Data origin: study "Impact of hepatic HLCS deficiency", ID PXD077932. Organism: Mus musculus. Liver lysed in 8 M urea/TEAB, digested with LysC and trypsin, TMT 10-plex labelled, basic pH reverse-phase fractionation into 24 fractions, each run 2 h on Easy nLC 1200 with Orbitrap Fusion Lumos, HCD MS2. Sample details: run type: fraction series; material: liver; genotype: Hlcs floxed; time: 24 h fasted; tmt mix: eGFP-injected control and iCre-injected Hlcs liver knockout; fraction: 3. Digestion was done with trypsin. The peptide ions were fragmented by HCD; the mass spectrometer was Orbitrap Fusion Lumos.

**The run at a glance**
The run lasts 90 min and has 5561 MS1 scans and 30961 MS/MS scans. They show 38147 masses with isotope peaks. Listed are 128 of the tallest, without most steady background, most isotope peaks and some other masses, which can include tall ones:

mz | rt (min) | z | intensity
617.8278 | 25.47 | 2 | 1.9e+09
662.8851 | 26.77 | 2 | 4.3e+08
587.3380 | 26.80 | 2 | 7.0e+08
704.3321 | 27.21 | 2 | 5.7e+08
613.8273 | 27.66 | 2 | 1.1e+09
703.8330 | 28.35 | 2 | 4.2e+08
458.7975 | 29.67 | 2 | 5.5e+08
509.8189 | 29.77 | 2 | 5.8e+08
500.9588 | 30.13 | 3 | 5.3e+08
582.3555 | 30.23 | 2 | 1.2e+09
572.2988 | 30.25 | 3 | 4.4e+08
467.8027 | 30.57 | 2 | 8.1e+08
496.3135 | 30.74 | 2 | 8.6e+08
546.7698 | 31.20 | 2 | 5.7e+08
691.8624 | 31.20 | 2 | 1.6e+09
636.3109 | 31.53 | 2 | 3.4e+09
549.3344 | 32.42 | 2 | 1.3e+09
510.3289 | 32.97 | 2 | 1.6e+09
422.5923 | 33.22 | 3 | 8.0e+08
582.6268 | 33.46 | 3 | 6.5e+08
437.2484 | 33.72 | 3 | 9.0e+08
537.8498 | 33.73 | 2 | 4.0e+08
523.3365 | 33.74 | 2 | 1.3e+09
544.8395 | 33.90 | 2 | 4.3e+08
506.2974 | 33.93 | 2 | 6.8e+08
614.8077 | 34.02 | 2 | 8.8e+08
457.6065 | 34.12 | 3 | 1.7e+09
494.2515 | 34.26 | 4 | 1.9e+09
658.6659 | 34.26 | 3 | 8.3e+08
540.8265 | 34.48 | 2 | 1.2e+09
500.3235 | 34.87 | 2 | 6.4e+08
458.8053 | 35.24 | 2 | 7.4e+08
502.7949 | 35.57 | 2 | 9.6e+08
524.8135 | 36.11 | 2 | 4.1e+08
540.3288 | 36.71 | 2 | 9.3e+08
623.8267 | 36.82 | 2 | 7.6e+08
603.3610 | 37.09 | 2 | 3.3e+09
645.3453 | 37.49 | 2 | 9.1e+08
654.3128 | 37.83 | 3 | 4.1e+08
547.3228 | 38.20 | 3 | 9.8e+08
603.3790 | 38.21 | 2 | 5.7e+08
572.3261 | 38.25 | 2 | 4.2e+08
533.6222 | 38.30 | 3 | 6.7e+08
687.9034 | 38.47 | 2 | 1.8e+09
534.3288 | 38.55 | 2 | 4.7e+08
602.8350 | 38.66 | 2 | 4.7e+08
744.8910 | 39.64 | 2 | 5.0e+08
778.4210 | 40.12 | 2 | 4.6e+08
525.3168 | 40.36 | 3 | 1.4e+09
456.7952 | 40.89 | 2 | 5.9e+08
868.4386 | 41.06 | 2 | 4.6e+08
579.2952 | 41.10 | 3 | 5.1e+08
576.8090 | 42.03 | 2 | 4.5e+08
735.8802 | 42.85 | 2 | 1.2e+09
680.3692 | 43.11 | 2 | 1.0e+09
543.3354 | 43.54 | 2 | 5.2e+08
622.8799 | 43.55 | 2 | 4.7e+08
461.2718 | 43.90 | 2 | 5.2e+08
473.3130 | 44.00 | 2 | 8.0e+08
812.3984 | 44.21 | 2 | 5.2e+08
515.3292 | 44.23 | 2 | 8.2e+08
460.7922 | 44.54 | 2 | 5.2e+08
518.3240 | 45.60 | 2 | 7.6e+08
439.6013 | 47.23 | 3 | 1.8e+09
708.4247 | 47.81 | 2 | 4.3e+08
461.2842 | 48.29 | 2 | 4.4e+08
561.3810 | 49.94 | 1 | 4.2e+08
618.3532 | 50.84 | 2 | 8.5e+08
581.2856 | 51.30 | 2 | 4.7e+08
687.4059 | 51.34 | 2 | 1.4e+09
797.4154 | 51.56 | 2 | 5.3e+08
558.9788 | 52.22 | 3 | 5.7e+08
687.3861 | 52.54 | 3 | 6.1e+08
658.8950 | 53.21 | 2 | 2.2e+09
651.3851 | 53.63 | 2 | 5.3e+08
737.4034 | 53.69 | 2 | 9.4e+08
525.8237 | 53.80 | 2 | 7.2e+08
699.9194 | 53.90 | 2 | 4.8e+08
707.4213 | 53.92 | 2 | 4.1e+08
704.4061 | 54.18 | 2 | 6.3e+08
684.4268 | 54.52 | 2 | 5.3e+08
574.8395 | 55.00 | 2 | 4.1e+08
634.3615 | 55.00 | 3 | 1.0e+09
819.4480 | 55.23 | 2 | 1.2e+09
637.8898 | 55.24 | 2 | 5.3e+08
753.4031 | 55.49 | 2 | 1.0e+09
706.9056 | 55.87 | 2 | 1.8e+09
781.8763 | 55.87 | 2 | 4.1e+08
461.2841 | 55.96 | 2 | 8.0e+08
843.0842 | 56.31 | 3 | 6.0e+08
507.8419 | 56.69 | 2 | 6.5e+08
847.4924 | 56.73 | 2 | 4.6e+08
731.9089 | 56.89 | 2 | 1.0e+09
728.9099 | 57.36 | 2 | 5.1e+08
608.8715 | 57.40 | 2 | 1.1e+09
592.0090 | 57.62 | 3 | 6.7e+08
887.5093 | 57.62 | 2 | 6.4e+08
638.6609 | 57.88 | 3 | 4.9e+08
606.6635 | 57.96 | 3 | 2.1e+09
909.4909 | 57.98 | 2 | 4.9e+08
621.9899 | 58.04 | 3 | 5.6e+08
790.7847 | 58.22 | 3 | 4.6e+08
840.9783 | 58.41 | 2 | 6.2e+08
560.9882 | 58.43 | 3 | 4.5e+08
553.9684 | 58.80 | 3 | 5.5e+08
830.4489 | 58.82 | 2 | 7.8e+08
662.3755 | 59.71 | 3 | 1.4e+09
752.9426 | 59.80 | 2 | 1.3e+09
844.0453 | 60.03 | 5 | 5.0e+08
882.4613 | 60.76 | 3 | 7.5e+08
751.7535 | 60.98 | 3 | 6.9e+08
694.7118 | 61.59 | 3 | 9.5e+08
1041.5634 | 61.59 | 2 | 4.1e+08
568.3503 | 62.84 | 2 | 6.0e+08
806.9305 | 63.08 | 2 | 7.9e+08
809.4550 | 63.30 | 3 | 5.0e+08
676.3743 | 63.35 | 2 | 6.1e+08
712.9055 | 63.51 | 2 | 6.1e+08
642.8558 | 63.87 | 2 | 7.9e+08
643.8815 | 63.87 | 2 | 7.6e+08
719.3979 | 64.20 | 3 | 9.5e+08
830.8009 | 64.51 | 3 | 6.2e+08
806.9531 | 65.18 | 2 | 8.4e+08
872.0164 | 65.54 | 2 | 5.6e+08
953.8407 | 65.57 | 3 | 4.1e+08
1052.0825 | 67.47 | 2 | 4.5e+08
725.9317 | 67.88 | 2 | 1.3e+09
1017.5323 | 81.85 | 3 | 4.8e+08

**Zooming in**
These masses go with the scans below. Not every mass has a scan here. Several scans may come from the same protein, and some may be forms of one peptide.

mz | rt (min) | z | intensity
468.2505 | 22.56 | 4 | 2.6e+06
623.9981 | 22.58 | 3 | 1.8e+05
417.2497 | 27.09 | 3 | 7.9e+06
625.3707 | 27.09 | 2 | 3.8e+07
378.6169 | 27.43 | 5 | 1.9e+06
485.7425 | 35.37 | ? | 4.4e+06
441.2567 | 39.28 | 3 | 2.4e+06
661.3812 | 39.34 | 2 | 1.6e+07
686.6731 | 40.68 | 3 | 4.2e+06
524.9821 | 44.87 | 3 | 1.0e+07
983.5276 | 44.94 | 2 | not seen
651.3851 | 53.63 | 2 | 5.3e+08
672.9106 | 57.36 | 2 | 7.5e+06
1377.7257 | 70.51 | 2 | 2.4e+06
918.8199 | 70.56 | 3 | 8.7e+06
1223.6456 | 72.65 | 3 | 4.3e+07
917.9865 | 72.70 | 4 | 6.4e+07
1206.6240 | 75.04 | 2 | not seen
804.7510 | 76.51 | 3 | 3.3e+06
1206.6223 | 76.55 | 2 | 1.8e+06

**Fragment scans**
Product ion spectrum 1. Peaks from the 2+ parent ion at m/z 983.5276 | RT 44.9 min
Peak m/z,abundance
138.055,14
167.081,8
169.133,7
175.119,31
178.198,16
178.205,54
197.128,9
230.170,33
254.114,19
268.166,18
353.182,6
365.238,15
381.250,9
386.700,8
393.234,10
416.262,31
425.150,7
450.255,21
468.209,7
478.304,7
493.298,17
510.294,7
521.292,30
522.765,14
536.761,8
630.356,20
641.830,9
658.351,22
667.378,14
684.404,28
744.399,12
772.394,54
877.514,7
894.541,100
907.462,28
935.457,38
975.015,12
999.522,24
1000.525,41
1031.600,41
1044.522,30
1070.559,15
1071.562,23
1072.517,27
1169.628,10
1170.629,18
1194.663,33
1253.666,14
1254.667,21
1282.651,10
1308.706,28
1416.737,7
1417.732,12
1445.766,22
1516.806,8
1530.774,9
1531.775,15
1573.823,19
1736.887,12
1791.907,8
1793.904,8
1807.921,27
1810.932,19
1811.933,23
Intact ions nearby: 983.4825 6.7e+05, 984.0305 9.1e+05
Peak assignments: 175.12 -> y1 +R, 684.40 -> y6, 894.54 -> y8 +PL, 1031.60 -> y9 +H, 1194.66 -> y10 +Y, 1308.71 -> y11 +N, 1445.77 -> y12 +H, 1516.81 -> y13 +A, 1573.82 -> y14 +G, 393.23 -> b1 +(tmt)-Y, 450.26 -> b2 +G, 521.29 -> b3 +A, 658.35 -> b4 +H, 772.39 -> b5 +N, 935.46 -> b6 +Y, 1072.52 -> b7 +H, 536.76 -> b7^2, 1282.65 -> b9 +PL, 641.83 -> b9^2, 667.38 -> y6-NH3, 877.51 -> y8-NH3, 365.24 -> a1, 493.30 -> a3, 630.36 -> a4, 744.40 -> a5, 907.46 -> a6, 1044.52 -> a7, 975.02 -> precursor-NH3^2, 169.13 -> internal-PV-CO, 197.13 -> internal-PV, 268.17 -> internal-PVA, 381.25 -> internal-LPVA, 478.30 -> internal-PLPVA, 510.29 -> internal-PVALE, 230.17 -> whole tag
Proposed peptides:
* (tmt)-YGAHNYHPLPVALER - 99%

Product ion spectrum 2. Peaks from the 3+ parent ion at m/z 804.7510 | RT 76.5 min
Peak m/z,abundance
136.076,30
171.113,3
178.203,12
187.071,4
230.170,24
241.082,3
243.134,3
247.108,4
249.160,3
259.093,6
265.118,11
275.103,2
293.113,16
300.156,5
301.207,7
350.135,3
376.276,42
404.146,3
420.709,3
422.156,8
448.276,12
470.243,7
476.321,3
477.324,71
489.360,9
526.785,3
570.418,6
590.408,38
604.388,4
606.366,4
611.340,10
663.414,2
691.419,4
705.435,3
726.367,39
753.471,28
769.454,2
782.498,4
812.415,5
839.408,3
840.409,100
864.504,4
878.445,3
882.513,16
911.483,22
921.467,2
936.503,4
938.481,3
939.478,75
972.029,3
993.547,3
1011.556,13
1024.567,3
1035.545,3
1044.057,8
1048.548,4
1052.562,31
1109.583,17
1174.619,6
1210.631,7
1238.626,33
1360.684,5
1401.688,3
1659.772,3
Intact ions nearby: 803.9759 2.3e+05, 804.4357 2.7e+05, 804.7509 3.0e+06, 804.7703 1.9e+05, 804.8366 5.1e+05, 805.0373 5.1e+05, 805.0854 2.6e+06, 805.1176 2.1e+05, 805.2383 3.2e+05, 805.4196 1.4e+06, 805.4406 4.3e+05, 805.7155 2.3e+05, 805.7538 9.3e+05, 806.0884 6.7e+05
Peak assignments: 376.28 -> y1 +K(tmt), 477.32 -> y2 +T, 590.41 -> y3 +I, 753.47 -> y4 +Y, 882.51 -> y5 +E, 1011.56 -> y6 +E, 1174.62 -> y7 +Y, 1360.68 -> y9 +GE, 301.21 -> b1 +(tmt)-A, 448.28 -> b2 +F, 611.34 -> b3 +Y, 726.37 -> b4 +N(deam), 840.41 -> b5 +N, 939.48 -> b6 +V, 1052.56 -> b7 +L, 1109.58 -> b8 +G, 1238.63 -> b9 +E, 1401.69 -> b10 +Y, 1659.77 -> b12 +EE, 864.50 -> y5-H2O, 993.55 -> y6-H2O, 921.47 -> b6-H2O, 812.42 -> a5, 911.48 -> a6, 1024.57 -> a7, 1210.63 -> a9, 171.11 -> internal-LG, 187.07 -> internal-GE, 241.08 -> internal-EE-H2O, 259.09 -> internal-EE, 265.12 -> internal-EY-CO, 275.10 -> internal-EY-H2O, 293.11 -> internal-EY, 300.16 -> internal-LGE, 350.14 -> internal-GEY, 404.15 -> internal-EYE-H2O, 422.16 -> internal-EYE, 136.08 -> Y immonium, 230.17 -> whole tag
Proposed peptides:
* (tmt)-AFYN(deam)NVLGEYEEYITK(tmt) - 98%

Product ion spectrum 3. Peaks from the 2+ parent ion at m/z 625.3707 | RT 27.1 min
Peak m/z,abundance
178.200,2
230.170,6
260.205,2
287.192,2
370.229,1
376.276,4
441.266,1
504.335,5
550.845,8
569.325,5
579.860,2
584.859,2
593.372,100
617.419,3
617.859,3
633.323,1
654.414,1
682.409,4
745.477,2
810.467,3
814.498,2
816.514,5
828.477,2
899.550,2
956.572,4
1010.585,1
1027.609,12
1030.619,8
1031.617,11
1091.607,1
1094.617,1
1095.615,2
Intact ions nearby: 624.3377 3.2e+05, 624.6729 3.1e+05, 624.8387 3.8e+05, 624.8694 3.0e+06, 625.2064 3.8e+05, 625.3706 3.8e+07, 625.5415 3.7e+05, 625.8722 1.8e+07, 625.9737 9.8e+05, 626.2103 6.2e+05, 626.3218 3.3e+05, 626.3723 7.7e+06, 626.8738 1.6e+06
Peak assignments: 376.28 -> y1 +K(tmt), 504.34 -> y2 +Q, 617.42 -> y3 +I, 745.48 -> y4 +Q, 816.51 -> y5 +A, 287.19 -> b1 +(tmt)-G, 633.32 -> b4 +M(ox)AQ, 899.55 -> y6-CH4SO, 370.23 -> b2-CH4SO, 441.27 -> b3-CH4SO, 569.33 -> b4-CH4SO, 682.41 -> b5-CH4SO, 810.47 -> b6-CH4SO, 593.37 -> precursor-CH4SO^2, 230.17 -> whole tag
Proposed peptides:
* (tmt)-GM(ox)AQIQK(tmt) - 90%

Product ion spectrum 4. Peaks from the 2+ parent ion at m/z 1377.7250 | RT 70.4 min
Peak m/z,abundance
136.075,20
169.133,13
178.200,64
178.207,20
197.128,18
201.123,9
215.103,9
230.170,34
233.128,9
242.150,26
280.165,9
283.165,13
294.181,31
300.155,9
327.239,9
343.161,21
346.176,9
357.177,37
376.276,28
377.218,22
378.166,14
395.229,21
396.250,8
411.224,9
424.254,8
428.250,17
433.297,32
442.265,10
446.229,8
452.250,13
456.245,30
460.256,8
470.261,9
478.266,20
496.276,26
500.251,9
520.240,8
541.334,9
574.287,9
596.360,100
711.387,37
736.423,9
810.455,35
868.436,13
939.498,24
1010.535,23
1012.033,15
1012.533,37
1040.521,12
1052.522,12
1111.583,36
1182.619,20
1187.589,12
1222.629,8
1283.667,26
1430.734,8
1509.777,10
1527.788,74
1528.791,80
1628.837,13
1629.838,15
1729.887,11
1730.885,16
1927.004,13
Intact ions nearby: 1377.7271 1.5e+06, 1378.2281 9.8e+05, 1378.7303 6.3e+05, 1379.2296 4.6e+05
Peak assignments: 376.28 -> y1 +K(tmt), 433.30 -> y2 +G, 596.36 -> y3 +Y, 711.39 -> y4 +D, 810.46 -> y5 +V, 939.50 -> y6 +E, 1010.54 -> y7 +A, 1111.58 -> y8 +T, 1182.62 -> y9 +A, 1283.67 -> y10 +T, 1430.73 -> y11 +F, 1527.79 -> y12 +P, 1628.84 -> y13 +T, 1729.89 -> y14 +T, 1012.03 -> y17^2 +PPV, 215.10 -> b2 +VD, 456.25 -> b5 +IAG, 1509.78 -> y12-H2O, 428.25 -> a5, 169.13 -> internal-PV-CO, 197.13 -> internal-PV, 201.12 -> internal-VT, 242.15 -> internal-IAG, 294.18 -> internal-PPV, 300.16 -> internal-DIA, 346.18 -> internal-TPF, 357.18 -> internal-DIAG, 378.17 -> internal-VDY, 395.23 -> internal-PPVT, 496.28 -> internal-PPVTT, 136.08 -> Y immonium, 230.17 -> whole tag, 1012.53 -> y17^2 M+1, 1528.79 -> y12 M+1, 1629.84 -> y13 M+1, 1730.89 -> y14 M+1
Proposed peptides:
* VDIAGIYPPVTTPFTATAEVDYGK(tmt) - 99%

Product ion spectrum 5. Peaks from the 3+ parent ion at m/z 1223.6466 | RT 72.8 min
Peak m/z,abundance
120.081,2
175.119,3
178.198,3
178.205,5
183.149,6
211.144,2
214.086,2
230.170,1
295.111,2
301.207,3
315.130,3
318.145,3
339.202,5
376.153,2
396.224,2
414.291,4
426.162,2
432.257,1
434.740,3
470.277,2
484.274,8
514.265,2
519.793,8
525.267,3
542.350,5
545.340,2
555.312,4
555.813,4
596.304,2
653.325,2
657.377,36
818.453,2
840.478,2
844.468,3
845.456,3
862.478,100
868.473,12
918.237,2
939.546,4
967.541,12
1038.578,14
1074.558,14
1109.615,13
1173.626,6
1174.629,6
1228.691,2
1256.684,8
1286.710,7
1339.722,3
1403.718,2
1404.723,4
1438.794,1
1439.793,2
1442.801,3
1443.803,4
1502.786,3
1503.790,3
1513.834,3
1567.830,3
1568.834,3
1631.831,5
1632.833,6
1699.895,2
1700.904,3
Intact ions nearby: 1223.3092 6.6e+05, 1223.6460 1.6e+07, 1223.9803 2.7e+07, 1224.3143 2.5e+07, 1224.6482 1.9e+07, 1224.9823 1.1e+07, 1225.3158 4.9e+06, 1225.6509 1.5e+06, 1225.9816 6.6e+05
Peak assignments: 175.12 -> y1 +R, 432.26 -> y4 +TGV, 545.34 -> y5 +L, 862.48 -> y8 +PGY, 1074.56 -> y10 +PD, 1173.63 -> y11 +V, 1286.71 -> y12 +I, 1442.80 -> y14 +GV, 1513.83 -> y15 +A, 1699.90 -> y17 +GE, 301.21 -> b1 +(tmt)-A, 414.29 -> b2 +L, 542.35 -> b3 +Q, 657.38 -> b4 +D, 868.47 -> b6 +PN, 967.54 -> b7 +V, 1038.58 -> b8 +A, 1109.62 -> b9 +A, 1256.68 -> b10 +F, 1403.72 -> b11 +M(ox), 1502.79 -> b12 +V, 1631.83 -> b13 +E, 844.47 -> y8-H2O, 845.46 -> y8-NH3, 1339.72 -> b11-CH4SO, 1438.79 -> b12-CH4SO, 1567.83 -> b13-CH4SO, 840.48 -> a6, 939.55 -> a7, 1228.69 -> a10, 183.15 -> internal-PI-CO, 211.14 -> internal-PI, 295.11 -> internal-FM(ox), 315.13 -> internal-QGE, 318.15 -> internal-PGY, 339.20 -> internal-PIQ, 376.15 -> internal-M(ox)VE, 396.22 -> internal-PIQG, 525.27 -> internal-PIQGE, 596.30 -> internal-PIQGEA, 120.08 -> F immonium, 230.17 -> whole tag, 1174.63 -> y11 M+1, 1404.72 -> b11 M+1, 1439.79 -> b12-CH4SO M+1, 1443.80 -> y14 M+1, 1503.79 -> b12 M+1, 1568.83 -> b13-CH4SO M+1, 1632.83 -> b13 M+1, 1700.90 -> y17 M+1
Proposed peptides:
* (tmt)-ALQDPNVAAFM(ox)VEPIQGEAGVIVPDPGYLTGVR - 99%

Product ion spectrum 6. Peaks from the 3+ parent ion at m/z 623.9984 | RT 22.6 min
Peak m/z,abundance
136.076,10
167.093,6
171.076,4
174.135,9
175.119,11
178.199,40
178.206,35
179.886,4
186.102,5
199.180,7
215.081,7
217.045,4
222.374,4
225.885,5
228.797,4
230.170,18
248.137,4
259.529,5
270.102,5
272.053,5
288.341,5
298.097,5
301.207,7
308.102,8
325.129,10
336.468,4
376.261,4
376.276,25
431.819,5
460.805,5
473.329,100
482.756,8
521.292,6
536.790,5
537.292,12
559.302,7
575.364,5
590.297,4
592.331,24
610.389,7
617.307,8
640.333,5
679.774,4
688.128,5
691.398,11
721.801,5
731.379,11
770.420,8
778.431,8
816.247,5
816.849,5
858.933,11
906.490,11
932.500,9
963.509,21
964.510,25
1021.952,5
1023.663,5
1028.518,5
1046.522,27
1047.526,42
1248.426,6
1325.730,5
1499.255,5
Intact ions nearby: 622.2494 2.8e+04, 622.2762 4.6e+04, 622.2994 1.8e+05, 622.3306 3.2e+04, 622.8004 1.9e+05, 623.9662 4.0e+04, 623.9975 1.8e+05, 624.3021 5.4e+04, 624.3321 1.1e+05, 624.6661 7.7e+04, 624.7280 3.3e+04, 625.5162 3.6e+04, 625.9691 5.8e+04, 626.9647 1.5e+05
Peak assignments: 376.28 -> y1 +K(tmt), 473.33 -> y2 +P, 610.39 -> y3 +H, 770.42 -> y4 +C(cam), 482.76 -> y6^2 +GH, 590.30 -> y8^2 +SQ, 301.21 -> b1 +(tmt)-A, 521.29 -> b3 +YG, 592.33 -> b4 +A, 691.40 -> b5 +V, 778.43 -> b6 +S, 906.49 -> b7 +Q, 963.51 -> b8 +G, 136.08 -> Y immonium, 230.17 -> whole tag, 964.51 -> b8 M+1
Proposed peptides:
* (tmt)-AYGAVSQGHC(cam)HPK(tmt) - 99%

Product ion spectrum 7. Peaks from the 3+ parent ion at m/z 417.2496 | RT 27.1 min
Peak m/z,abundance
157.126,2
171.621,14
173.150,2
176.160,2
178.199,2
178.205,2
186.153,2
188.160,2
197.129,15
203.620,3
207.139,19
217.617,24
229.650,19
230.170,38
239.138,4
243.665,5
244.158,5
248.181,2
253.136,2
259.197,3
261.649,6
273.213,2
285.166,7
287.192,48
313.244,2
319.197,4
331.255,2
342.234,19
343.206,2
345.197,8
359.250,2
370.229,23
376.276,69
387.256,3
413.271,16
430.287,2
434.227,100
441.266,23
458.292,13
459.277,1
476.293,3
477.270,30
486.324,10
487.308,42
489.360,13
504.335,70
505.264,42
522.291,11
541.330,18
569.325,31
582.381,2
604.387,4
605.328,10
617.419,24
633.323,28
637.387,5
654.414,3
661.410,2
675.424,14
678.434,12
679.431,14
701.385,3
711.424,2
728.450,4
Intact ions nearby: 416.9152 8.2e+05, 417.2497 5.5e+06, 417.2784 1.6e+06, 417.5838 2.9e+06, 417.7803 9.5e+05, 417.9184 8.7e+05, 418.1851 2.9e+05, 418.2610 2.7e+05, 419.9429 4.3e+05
Same neutral mass as scan 3, in a different charge state and at about the same time. The peaks in common include scan 3's b1, b4, y1, y2 and y3.
Peak assignments: 376.28 -> y1 +K(tmt), 504.34 -> y2 +Q, 617.42 -> y3 +I, 287.19 -> b1 +(tmt)-G, 434.23 -> b2 +M(ox), 505.26 -> b3 +A, 633.32 -> b4 +Q, 359.25 -> y1-NH3, 486.32 -> y2-H2O, 487.31 -> y2-NH3, 244.16 -> y2-NH3^2, 728.45 -> y4-NH3, 370.23 -> b2-CH4SO, 441.27 -> b3-CH4SO, 569.33 -> b4-CH4SO, 259.20 -> a1, 477.27 -> a3, 605.33 -> a4, 230.17 -> whole tag
Proposed peptides:
* (tmt)-GM(ox)AQIQK(tmt) - 99%

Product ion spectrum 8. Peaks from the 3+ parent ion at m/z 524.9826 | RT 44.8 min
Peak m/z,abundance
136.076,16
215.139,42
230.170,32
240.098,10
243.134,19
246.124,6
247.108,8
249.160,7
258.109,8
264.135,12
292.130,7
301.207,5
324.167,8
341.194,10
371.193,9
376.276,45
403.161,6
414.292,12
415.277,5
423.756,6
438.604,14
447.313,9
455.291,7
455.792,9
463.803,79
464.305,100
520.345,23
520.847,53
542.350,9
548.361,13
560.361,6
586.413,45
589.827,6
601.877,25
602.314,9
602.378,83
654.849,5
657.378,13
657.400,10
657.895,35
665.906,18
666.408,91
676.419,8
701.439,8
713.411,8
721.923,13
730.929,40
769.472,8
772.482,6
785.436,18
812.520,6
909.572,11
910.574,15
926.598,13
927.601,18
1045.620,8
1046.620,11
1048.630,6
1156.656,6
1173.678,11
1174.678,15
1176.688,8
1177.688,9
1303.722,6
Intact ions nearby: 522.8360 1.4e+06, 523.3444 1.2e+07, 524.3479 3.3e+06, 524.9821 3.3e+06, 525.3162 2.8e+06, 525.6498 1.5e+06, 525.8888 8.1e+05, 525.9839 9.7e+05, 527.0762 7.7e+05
Peak assignments: 376.28 -> y1 +K(tmt), 586.41 -> y3 +PL, 415.28 -> y5^2 +SR, 926.60 -> y6 +P, 463.80 -> y6^2, 520.35 -> y7^2 +L, 601.88 -> y8^2 +Y, 665.91 -> y9^2 +Q, 243.13 -> b2 +LE, 371.19 -> b3 +Q, 812.52 -> y5-NH3, 909.57 -> y6-NH3, 455.29 -> y6-NH3^2, 215.14 -> a2, 341.19 -> internal-PSR, 136.08 -> Y immonium, 230.17 -> whole tag
Proposed peptides:
* LEQYLPSRPLK(tmt) - 99%

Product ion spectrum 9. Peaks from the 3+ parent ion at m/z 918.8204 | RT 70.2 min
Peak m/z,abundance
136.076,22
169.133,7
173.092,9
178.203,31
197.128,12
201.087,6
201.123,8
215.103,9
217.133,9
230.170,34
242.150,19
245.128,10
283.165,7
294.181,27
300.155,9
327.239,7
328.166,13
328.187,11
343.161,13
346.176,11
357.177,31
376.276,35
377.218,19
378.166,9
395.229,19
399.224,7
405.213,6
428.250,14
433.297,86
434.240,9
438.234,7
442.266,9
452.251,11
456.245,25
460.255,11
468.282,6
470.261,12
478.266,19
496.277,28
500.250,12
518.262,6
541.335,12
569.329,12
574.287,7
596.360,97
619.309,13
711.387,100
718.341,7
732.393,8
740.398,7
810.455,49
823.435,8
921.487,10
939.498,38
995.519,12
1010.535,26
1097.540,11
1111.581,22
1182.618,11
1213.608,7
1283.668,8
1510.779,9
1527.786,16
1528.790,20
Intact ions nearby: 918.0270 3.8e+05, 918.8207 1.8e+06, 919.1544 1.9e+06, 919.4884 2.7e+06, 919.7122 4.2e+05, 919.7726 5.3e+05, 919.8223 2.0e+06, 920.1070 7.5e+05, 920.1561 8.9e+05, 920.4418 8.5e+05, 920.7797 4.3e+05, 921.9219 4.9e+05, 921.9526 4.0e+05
The same neutral mass as scan 4, at another charge and at about the same time. Shared peaks include scan 4's y4, y5, y6, y7, y8, y9, y10 and y12.
Peak assignments: 376.28 -> y1 +K(tmt), 433.30 -> y2 +G, 596.36 -> y3 +Y, 711.39 -> y4 +D, 810.46 -> y5 +V, 939.50 -> y6 +E, 1010.54 -> y7 +A, 1111.58 -> y8 +T, 1182.62 -> y9 +A, 1283.67 -> y10 +T, 1527.79 -> y12 +PF, 215.10 -> b2 +VD, 328.19 -> b3 +I, 399.22 -> b4 +A, 456.25 -> b5 +G, 569.33 -> b6 +I, 732.39 -> b7 +Y, 921.49 -> y6-H2O, 438.23 -> b5-H2O, 428.25 -> a5, 541.34 -> a6, 169.13 -> internal-PV-CO, 173.09 -> internal-TA, 197.13 -> internal-PV, 201.09 -> internal-AE, 201.12 -> internal-VT, 217.13 -> internal-PF-CO, 242.15 -> internal-IAG, 245.13 -> internal-PF, 294.18 -> internal-PPV, 300.16 -> internal-DIA, 328.17 -> internal-TPF-H2O, 346.18 -> internal-TPF, 357.18 -> internal-DIAG, 378.17 -> internal-VDY, 395.23 -> internal-PPVT, 405.21 -> internal-AGIY, 496.28 -> internal-PPVTT, 518.26 -> internal-PFTAT, 136.08 -> Y immonium, 230.17 -> whole tag, 1528.79 -> y12 M+1
Proposed peptides:
* VDIAGIYPPVTTPFTATAEVDYGK(tmt) - 99%

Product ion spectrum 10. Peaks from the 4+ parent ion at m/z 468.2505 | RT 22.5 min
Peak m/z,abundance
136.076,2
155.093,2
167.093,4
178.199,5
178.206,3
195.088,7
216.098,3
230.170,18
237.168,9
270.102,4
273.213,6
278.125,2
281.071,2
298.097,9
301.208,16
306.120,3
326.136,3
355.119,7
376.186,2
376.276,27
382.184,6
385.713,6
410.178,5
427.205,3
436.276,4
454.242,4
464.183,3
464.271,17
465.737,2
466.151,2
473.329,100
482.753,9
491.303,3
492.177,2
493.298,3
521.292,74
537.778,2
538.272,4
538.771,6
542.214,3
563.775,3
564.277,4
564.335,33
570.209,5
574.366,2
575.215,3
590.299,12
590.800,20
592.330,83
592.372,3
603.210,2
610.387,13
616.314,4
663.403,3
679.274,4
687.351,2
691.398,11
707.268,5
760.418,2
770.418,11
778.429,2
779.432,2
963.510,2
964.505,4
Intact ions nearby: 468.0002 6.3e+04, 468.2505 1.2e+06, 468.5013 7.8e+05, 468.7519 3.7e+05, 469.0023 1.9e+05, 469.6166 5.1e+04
The same neutral mass as scan 6, in a different charge state and at about the same time. Recurring here: that scan's b6, b8, y1, y2, y3, y4, y6^2 and y8^2.
Peak assignments: 376.28 -> y1 +K(tmt), 473.33 -> y2 +P, 237.17 -> y2^2, 610.39 -> y3 +H, 770.42 -> y4 +C(cam), 385.71 -> y4^2, 454.24 -> y5^2 +H, 964.51 -> y6 +G, 482.75 -> y6^2, 590.30 -> y8^2 +SQ, 301.21 -> b1 +(tmt)-A, 464.27 -> b2 +Y, 521.29 -> b3 +G, 592.33 -> b4 +A, 691.40 -> b5 +V, 778.43 -> b6 +S, 963.51 -> b8 +QG, 538.27 -> y7-NH3^2, 760.42 -> b6-H2O, 273.21 -> a1, 436.28 -> a2, 493.30 -> a3, 564.34 -> a4, 663.40 -> a5, 167.09 -> internal-GH-CO, 195.09 -> internal-GH, 216.10 -> internal-SQ, 270.10 -> internal-HC(cam)-CO, 298.10 -> internal-HC(cam), 355.12 -> internal-GHC(cam), 410.18 -> internal-SQGH, 492.18 -> internal-GHC(cam)H, 136.08 -> Y immonium, 230.17 -> whole tag, 779.43 -> b6 M+1
Proposed peptides:
* (tmt)-AYGAVSQGHC(cam)HPK(tmt) - 99%

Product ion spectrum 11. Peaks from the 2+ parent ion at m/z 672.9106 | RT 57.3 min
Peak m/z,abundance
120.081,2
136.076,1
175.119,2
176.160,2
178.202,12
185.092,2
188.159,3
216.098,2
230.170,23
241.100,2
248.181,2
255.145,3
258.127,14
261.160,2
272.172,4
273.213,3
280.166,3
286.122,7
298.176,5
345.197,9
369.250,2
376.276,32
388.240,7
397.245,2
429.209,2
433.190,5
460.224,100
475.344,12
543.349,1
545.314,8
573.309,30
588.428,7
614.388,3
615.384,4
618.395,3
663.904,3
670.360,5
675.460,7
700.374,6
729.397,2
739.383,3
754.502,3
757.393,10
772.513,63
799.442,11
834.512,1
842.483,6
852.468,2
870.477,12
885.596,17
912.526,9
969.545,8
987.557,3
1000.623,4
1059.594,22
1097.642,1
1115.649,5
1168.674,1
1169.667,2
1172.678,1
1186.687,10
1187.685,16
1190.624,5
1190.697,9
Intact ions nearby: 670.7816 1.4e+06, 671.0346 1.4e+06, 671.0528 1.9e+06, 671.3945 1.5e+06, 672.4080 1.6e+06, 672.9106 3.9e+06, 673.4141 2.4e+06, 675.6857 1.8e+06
Peak assignments: 376.28 -> y1 +K(tmt), 475.34 -> y2 +V, 588.43 -> y3 +L, 675.46 -> y4 +S, 772.51 -> y5 +P, 885.60 -> y6 +I, 1000.62 -> y7 +D, 345.20 -> b1 +(tmt)-D, 460.22 -> b2 +D, 573.31 -> b3 +I, 670.36 -> b4 +P, 757.39 -> b5 +S, 870.48 -> b6 +L, 969.55 -> b7 +V, 754.50 -> y5-H2O, 739.38 -> b5-H2O, 852.47 -> b6-H2O, 545.31 -> a3, 729.40 -> a5, 842.48 -> a6, 663.90 -> precursor-H2O^2, 185.09 -> internal-PS, 280.17 -> internal-IPS-H2O, 298.18 -> internal-IPS, 397.25 -> internal-PSLV, 230.17 -> whole tag
Proposed peptides:
* (tmt)-DDIPSLVK(tmt) - 99%

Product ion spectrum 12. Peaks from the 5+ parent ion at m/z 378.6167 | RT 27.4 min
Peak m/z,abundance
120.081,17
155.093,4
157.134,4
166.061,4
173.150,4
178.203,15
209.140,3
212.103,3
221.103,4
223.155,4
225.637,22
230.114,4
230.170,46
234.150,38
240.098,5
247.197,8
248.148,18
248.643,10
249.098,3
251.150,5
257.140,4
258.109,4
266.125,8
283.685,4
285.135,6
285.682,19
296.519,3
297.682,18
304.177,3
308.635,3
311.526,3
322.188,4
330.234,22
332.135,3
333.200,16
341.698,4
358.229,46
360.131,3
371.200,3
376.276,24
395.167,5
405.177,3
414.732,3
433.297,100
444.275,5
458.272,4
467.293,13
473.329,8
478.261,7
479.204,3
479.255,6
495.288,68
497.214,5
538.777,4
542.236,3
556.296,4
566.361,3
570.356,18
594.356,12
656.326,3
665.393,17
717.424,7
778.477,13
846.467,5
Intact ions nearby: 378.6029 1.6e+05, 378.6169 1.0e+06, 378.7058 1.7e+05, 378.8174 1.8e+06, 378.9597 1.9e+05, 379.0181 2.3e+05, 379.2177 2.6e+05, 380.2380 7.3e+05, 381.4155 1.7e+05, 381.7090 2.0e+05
Peak assignments: 376.28 -> y1 +K(tmt), 433.30 -> y2 +G, 570.36 -> y3 +H, 285.68 -> y3^2, 717.42 -> y4 +F, 846.47 -> y5 +E, 556.30 -> y7^2 +HQ, 371.20 -> y7^3, 358.23 -> b1 +(tmt)-Q, 495.29 -> b2 +H, 248.15 -> b2^2, 594.36 -> b3 +V, 297.68 -> b3^2, 665.39 -> b4 +A, 333.20 -> b4^2, 778.48 -> b5 +L, 458.27 -> b6^2 +H, 414.73 -> y5-H2O^2, 479.26 -> y6-NH3^2, 478.26 -> b2-NH3, 330.23 -> a1, 467.29 -> a2, 566.36 -> a3, 223.16 -> internal-LH-CO, 230.11 -> internal-QE-CO, 240.10 -> internal-QE-H2O, 251.15 -> internal-LH, 257.14 -> internal-FH-CO, 258.11 -> internal-QE, 266.13 -> internal-HQ, 285.14 -> internal-FH, 322.19 -> internal-ALH, 395.17 -> internal-HQE, 405.18 -> internal-QEF, 542.24 -> internal-HQEF, 120.08 -> F immonium, 230.17 -> whole tag
Proposed peptides:
* (tmt)-QHVALHQEFHGK(tmt) - 99%

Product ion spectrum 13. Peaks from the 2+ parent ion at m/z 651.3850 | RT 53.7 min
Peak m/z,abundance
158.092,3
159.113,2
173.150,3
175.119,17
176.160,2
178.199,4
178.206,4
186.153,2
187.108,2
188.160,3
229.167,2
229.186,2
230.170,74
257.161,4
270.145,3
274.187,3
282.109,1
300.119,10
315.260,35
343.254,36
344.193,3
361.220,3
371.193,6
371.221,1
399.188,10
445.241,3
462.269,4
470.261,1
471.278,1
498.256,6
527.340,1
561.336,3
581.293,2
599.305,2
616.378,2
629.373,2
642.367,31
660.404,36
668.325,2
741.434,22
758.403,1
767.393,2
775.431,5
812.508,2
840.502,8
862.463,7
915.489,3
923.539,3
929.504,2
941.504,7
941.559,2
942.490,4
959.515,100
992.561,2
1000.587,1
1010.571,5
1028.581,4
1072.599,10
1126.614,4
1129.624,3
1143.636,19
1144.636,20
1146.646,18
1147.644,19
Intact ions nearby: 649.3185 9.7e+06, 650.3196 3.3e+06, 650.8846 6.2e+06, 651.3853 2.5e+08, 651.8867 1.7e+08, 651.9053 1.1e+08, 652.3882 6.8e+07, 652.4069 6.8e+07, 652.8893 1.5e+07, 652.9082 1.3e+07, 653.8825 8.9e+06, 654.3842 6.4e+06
Peak assignments: 175.12 -> y1 +R, 274.19 -> y2 +V, 361.22 -> y3 +S, 462.27 -> y4 +T, 561.34 -> y5 +V, 660.40 -> y6 +V, 775.43 -> y7 +D, 862.46 -> y8 +S, 959.52 -> y9 +P, 343.25 -> b1 +(tmt)-L, 527.34 -> b3 +PS, 642.37 -> b4 +D, 741.43 -> b5 +V, 840.50 -> b6 +V, 941.56 -> b7 +T, 1028.58 -> b8 +S, 158.09 -> y1-NH3, 257.16 -> y2-NH3, 344.19 -> y3-NH3, 445.24 -> y4-NH3, 758.40 -> y7-NH3, 941.50 -> y9-H2O, 942.49 -> y9-NH3, 923.54 -> b7-H2O, 1010.57 -> b8-H2O, 315.26 -> a1, 812.51 -> a6, 1000.59 -> a8, 159.11 -> internal-SV-CO, 187.11 -> internal-SV, 282.11 -> internal-PSD-H2O, 300.12 -> internal-PSD, 399.19 -> internal-PSDV, 498.26 -> internal-PSDVV, 599.31 -> internal-PSDVVT, 230.17 -> whole tag
Proposed peptides:
* (tmt)-LPSDVVTSVR - 99%

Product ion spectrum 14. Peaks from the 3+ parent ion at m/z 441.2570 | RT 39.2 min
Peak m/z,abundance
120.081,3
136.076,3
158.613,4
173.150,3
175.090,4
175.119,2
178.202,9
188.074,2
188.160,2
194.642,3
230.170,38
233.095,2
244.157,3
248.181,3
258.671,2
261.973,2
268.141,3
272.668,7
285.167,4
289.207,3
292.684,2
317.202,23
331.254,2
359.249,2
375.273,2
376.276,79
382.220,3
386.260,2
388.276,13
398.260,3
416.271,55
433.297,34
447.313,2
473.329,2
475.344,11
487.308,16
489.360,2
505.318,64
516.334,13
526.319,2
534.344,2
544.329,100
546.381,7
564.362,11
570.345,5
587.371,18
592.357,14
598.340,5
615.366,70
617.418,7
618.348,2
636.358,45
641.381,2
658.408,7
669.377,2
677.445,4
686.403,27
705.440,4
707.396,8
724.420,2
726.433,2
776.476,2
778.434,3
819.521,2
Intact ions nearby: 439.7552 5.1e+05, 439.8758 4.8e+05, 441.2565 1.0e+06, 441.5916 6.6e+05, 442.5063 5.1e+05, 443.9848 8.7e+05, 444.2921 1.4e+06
Peak assignments: 376.28 -> y1 +K(tmt), 505.32 -> y2 +E, 636.36 -> y3 +M, 707.40 -> y4 +A, 778.43 -> y5 +A, 317.20 -> b1 +(tmt)-S, 416.27 -> b2 +V, 544.33 -> b3 +Q, 615.37 -> b4 +A, 686.40 -> b5 +A, 359.25 -> y1-NH3, 487.31 -> y2-H2O, 244.16 -> y2-H2O^2, 618.35 -> y3-H2O, 398.26 -> b2-H2O, 526.32 -> b3-H2O, 598.34 -> b4-NH3, 669.38 -> b5-NH3, 289.21 -> a1, 388.28 -> a2, 516.33 -> a3, 587.37 -> a4, 658.41 -> a5, 230.17 -> whole tag
Proposed peptides:
* (tmt)-SVQAAMEK(tmt) - 99%

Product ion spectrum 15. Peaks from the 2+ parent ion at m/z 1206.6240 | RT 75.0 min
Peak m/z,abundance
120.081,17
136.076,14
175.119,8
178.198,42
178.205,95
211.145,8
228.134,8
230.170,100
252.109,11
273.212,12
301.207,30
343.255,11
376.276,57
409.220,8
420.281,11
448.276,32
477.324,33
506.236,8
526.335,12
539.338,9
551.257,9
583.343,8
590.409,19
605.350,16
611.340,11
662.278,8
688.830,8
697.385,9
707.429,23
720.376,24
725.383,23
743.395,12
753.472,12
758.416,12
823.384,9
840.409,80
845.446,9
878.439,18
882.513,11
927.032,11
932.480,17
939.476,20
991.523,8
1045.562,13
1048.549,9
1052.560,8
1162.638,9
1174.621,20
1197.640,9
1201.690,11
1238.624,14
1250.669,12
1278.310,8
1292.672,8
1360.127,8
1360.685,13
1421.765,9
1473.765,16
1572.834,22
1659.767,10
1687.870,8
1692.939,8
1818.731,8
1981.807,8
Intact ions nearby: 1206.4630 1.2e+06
The same neutral mass as scan 2, at another charge. A modification may sit on another residue here, which would move the fragments between the two sites. The peaks in common include scan 2's b12, y1, y2, y3, y4, y5, y7 and y9.
Peak assignments: 376.28 -> y1 +K(tmt), 477.32 -> y2 +T, 590.41 -> y3 +I, 753.47 -> y4 +Y, 882.51 -> y5 +E, 1174.62 -> y7 +YE, 1360.69 -> y9 +GE, 1473.77 -> y10 +L, 1572.83 -> y11 +V, 1687.87 -> y12 +N(deam), 301.21 -> b1 +(tmt)-A, 448.28 -> b2 +F, 611.34 -> b3 +Y, 725.38 -> b4 +N, 840.41 -> b5 +N(deam), 939.48 -> b6 +V, 1052.56 -> b7 +L, 1238.62 -> b9 +GE, 1659.77 -> b12 +YEE, 823.38 -> b5-NH3, 273.21 -> a1, 420.28 -> a2, 583.34 -> a3, 697.39 -> a4, 120.08 -> F immonium, 136.08 -> Y immonium, 230.17 -> whole tag
Proposed peptides:
* (tmt)-AFYNN(deam)VLGEYEEYITK(tmt) - 99%

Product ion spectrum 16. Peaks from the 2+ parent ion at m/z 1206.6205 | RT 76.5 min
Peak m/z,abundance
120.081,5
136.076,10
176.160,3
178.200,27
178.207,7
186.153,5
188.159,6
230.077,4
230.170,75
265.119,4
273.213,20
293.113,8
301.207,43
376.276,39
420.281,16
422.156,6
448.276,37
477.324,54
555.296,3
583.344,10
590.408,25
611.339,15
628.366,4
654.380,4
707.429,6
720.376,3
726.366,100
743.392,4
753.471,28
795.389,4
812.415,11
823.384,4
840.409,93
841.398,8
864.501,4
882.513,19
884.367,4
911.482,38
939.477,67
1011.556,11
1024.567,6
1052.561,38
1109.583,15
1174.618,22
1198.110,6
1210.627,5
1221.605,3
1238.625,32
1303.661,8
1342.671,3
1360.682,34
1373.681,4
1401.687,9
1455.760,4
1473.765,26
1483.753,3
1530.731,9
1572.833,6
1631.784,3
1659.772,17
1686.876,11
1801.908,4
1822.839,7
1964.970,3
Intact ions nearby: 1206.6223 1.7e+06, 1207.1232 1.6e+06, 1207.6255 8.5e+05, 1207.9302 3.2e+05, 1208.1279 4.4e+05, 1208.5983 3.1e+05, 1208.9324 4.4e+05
The same neutral mass as scan 2, in a different charge state and at about the same time. Shared peaks include scan 2's y1, y2, y3, y4, y5, y6, y7 and y9.
Peak assignments: 376.28 -> y1 +K(tmt), 477.32 -> y2 +T, 590.41 -> y3 +I, 753.47 -> y4 +Y, 882.51 -> y5 +E, 1011.56 -> y6 +E, 1174.62 -> y7 +Y, 1303.66 -> y8 +E, 1360.68 -> y9 +G, 1473.77 -> y10 +L, 1572.83 -> y11 +V, 1686.88 -> y12 +N, 1801.91 -> y13 +N(deam), 1964.97 -> y14 +Y, 301.21 -> b1 +(tmt)-A, 448.28 -> b2 +F, 611.34 -> b3 +Y, 726.37 -> b4 +N(deam), 840.41 -> b5 +N, 939.48 -> b6 +V, 1052.56 -> b7 +L, 1109.58 -> b8 +G, 1238.63 -> b9 +E, 1401.69 -> b10 +Y, 1530.73 -> b11 +E, 1659.77 -> b12 +E, 1822.84 -> b13 +Y, 864.50 -> y5-H2O, 1342.67 -> y9-H2O, 1455.76 -> y10-H2O, 823.38 -> b5-NH3, 1221.61 -> b9-NH3, 273.21 -> a1, 420.28 -> a2, 583.34 -> a3, 812.42 -> a5, 911.48 -> a6, 1024.57 -> a7, 1210.63 -> a9, 1631.78 -> a12, 1198.11 -> precursor-NH3^2, 230.08 -> internal-N(deam)N, 265.12 -> internal-EY-CO, 293.11 -> internal-EY, 422.16 -> internal-EYE, 120.08 -> F immonium, 136.08 -> Y immonium, 230.17 -> whole tag
Proposed peptides:
* (tmt)-AFYN(deam)NVLGEYEEYITK(tmt) - 99%

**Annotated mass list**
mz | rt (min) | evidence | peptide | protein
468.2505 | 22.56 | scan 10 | (tmt)-AYGAVSQGHC(cam)HPK(tmt) | Oat
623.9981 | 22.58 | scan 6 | (tmt)-AYGAVSQGHC(cam)HPK(tmt) | Oat
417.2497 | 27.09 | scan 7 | (tmt)-GM(ox)AQIQK(tmt) | Dhdh
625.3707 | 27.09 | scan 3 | (tmt)-GM(ox)AQIQK(tmt) | Dhdh
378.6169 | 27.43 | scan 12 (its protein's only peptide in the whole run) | (tmt)-QHVALHQEFHGK(tmt) | Fmc1 (rests on one peptide)
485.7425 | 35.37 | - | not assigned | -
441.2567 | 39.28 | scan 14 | (tmt)-SVQAAMEK(tmt) | Ech1
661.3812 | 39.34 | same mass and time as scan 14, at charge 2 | (tmt)-SVQAAMEK(tmt) | Ech1
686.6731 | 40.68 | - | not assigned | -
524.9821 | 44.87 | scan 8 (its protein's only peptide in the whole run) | LEQYLPSRPLK(tmt) | Chkb (rests on one peptide)
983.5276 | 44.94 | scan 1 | (tmt)-YGAHNYHPLPVALER | Oat
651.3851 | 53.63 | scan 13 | (tmt)-LPSDVVTSVR | Oat
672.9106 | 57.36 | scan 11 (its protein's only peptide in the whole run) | (tmt)-DDIPSLVK(tmt) | Adhfe1 (rests on one peptide)
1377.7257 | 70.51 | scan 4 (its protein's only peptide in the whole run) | VDIAGIYPPVTTPFTATAEVDYGK(tmt) | Hoga1 (rests on one peptide)
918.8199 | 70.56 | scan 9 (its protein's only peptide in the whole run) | VDIAGIYPPVTTPFTATAEVDYGK(tmt) | Hoga1 (rests on one peptide)
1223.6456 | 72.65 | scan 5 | (tmt)-ALQDPNVAAFM(ox)VEPIQGEAGVIVPDPGYLTGVR | Oat
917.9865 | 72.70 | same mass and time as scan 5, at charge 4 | (tmt)-ALQDPNVAAFM(ox)VEPIQGEAGVIVPDPGYLTGVR | Oat
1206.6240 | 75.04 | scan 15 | (tmt)-AFYNN(deam)VLGEYEEYITK(tmt) | Oat
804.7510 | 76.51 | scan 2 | (tmt)-AFYN(deam)NVLGEYEEYITK(tmt) | Oat
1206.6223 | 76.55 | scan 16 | (tmt)-AFYN(deam)NVLGEYEEYITK(tmt) | Oat

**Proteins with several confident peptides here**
- Scans 1, 2, 5, 6, 10, 13, 15 and 16: 5 peptides of Ornithine aminotransferase, mitochondrial (Oat, P29758). These scans cover residues 50-64, 84-96, 114-129, 218-250 and 363-372 of its 439 residues.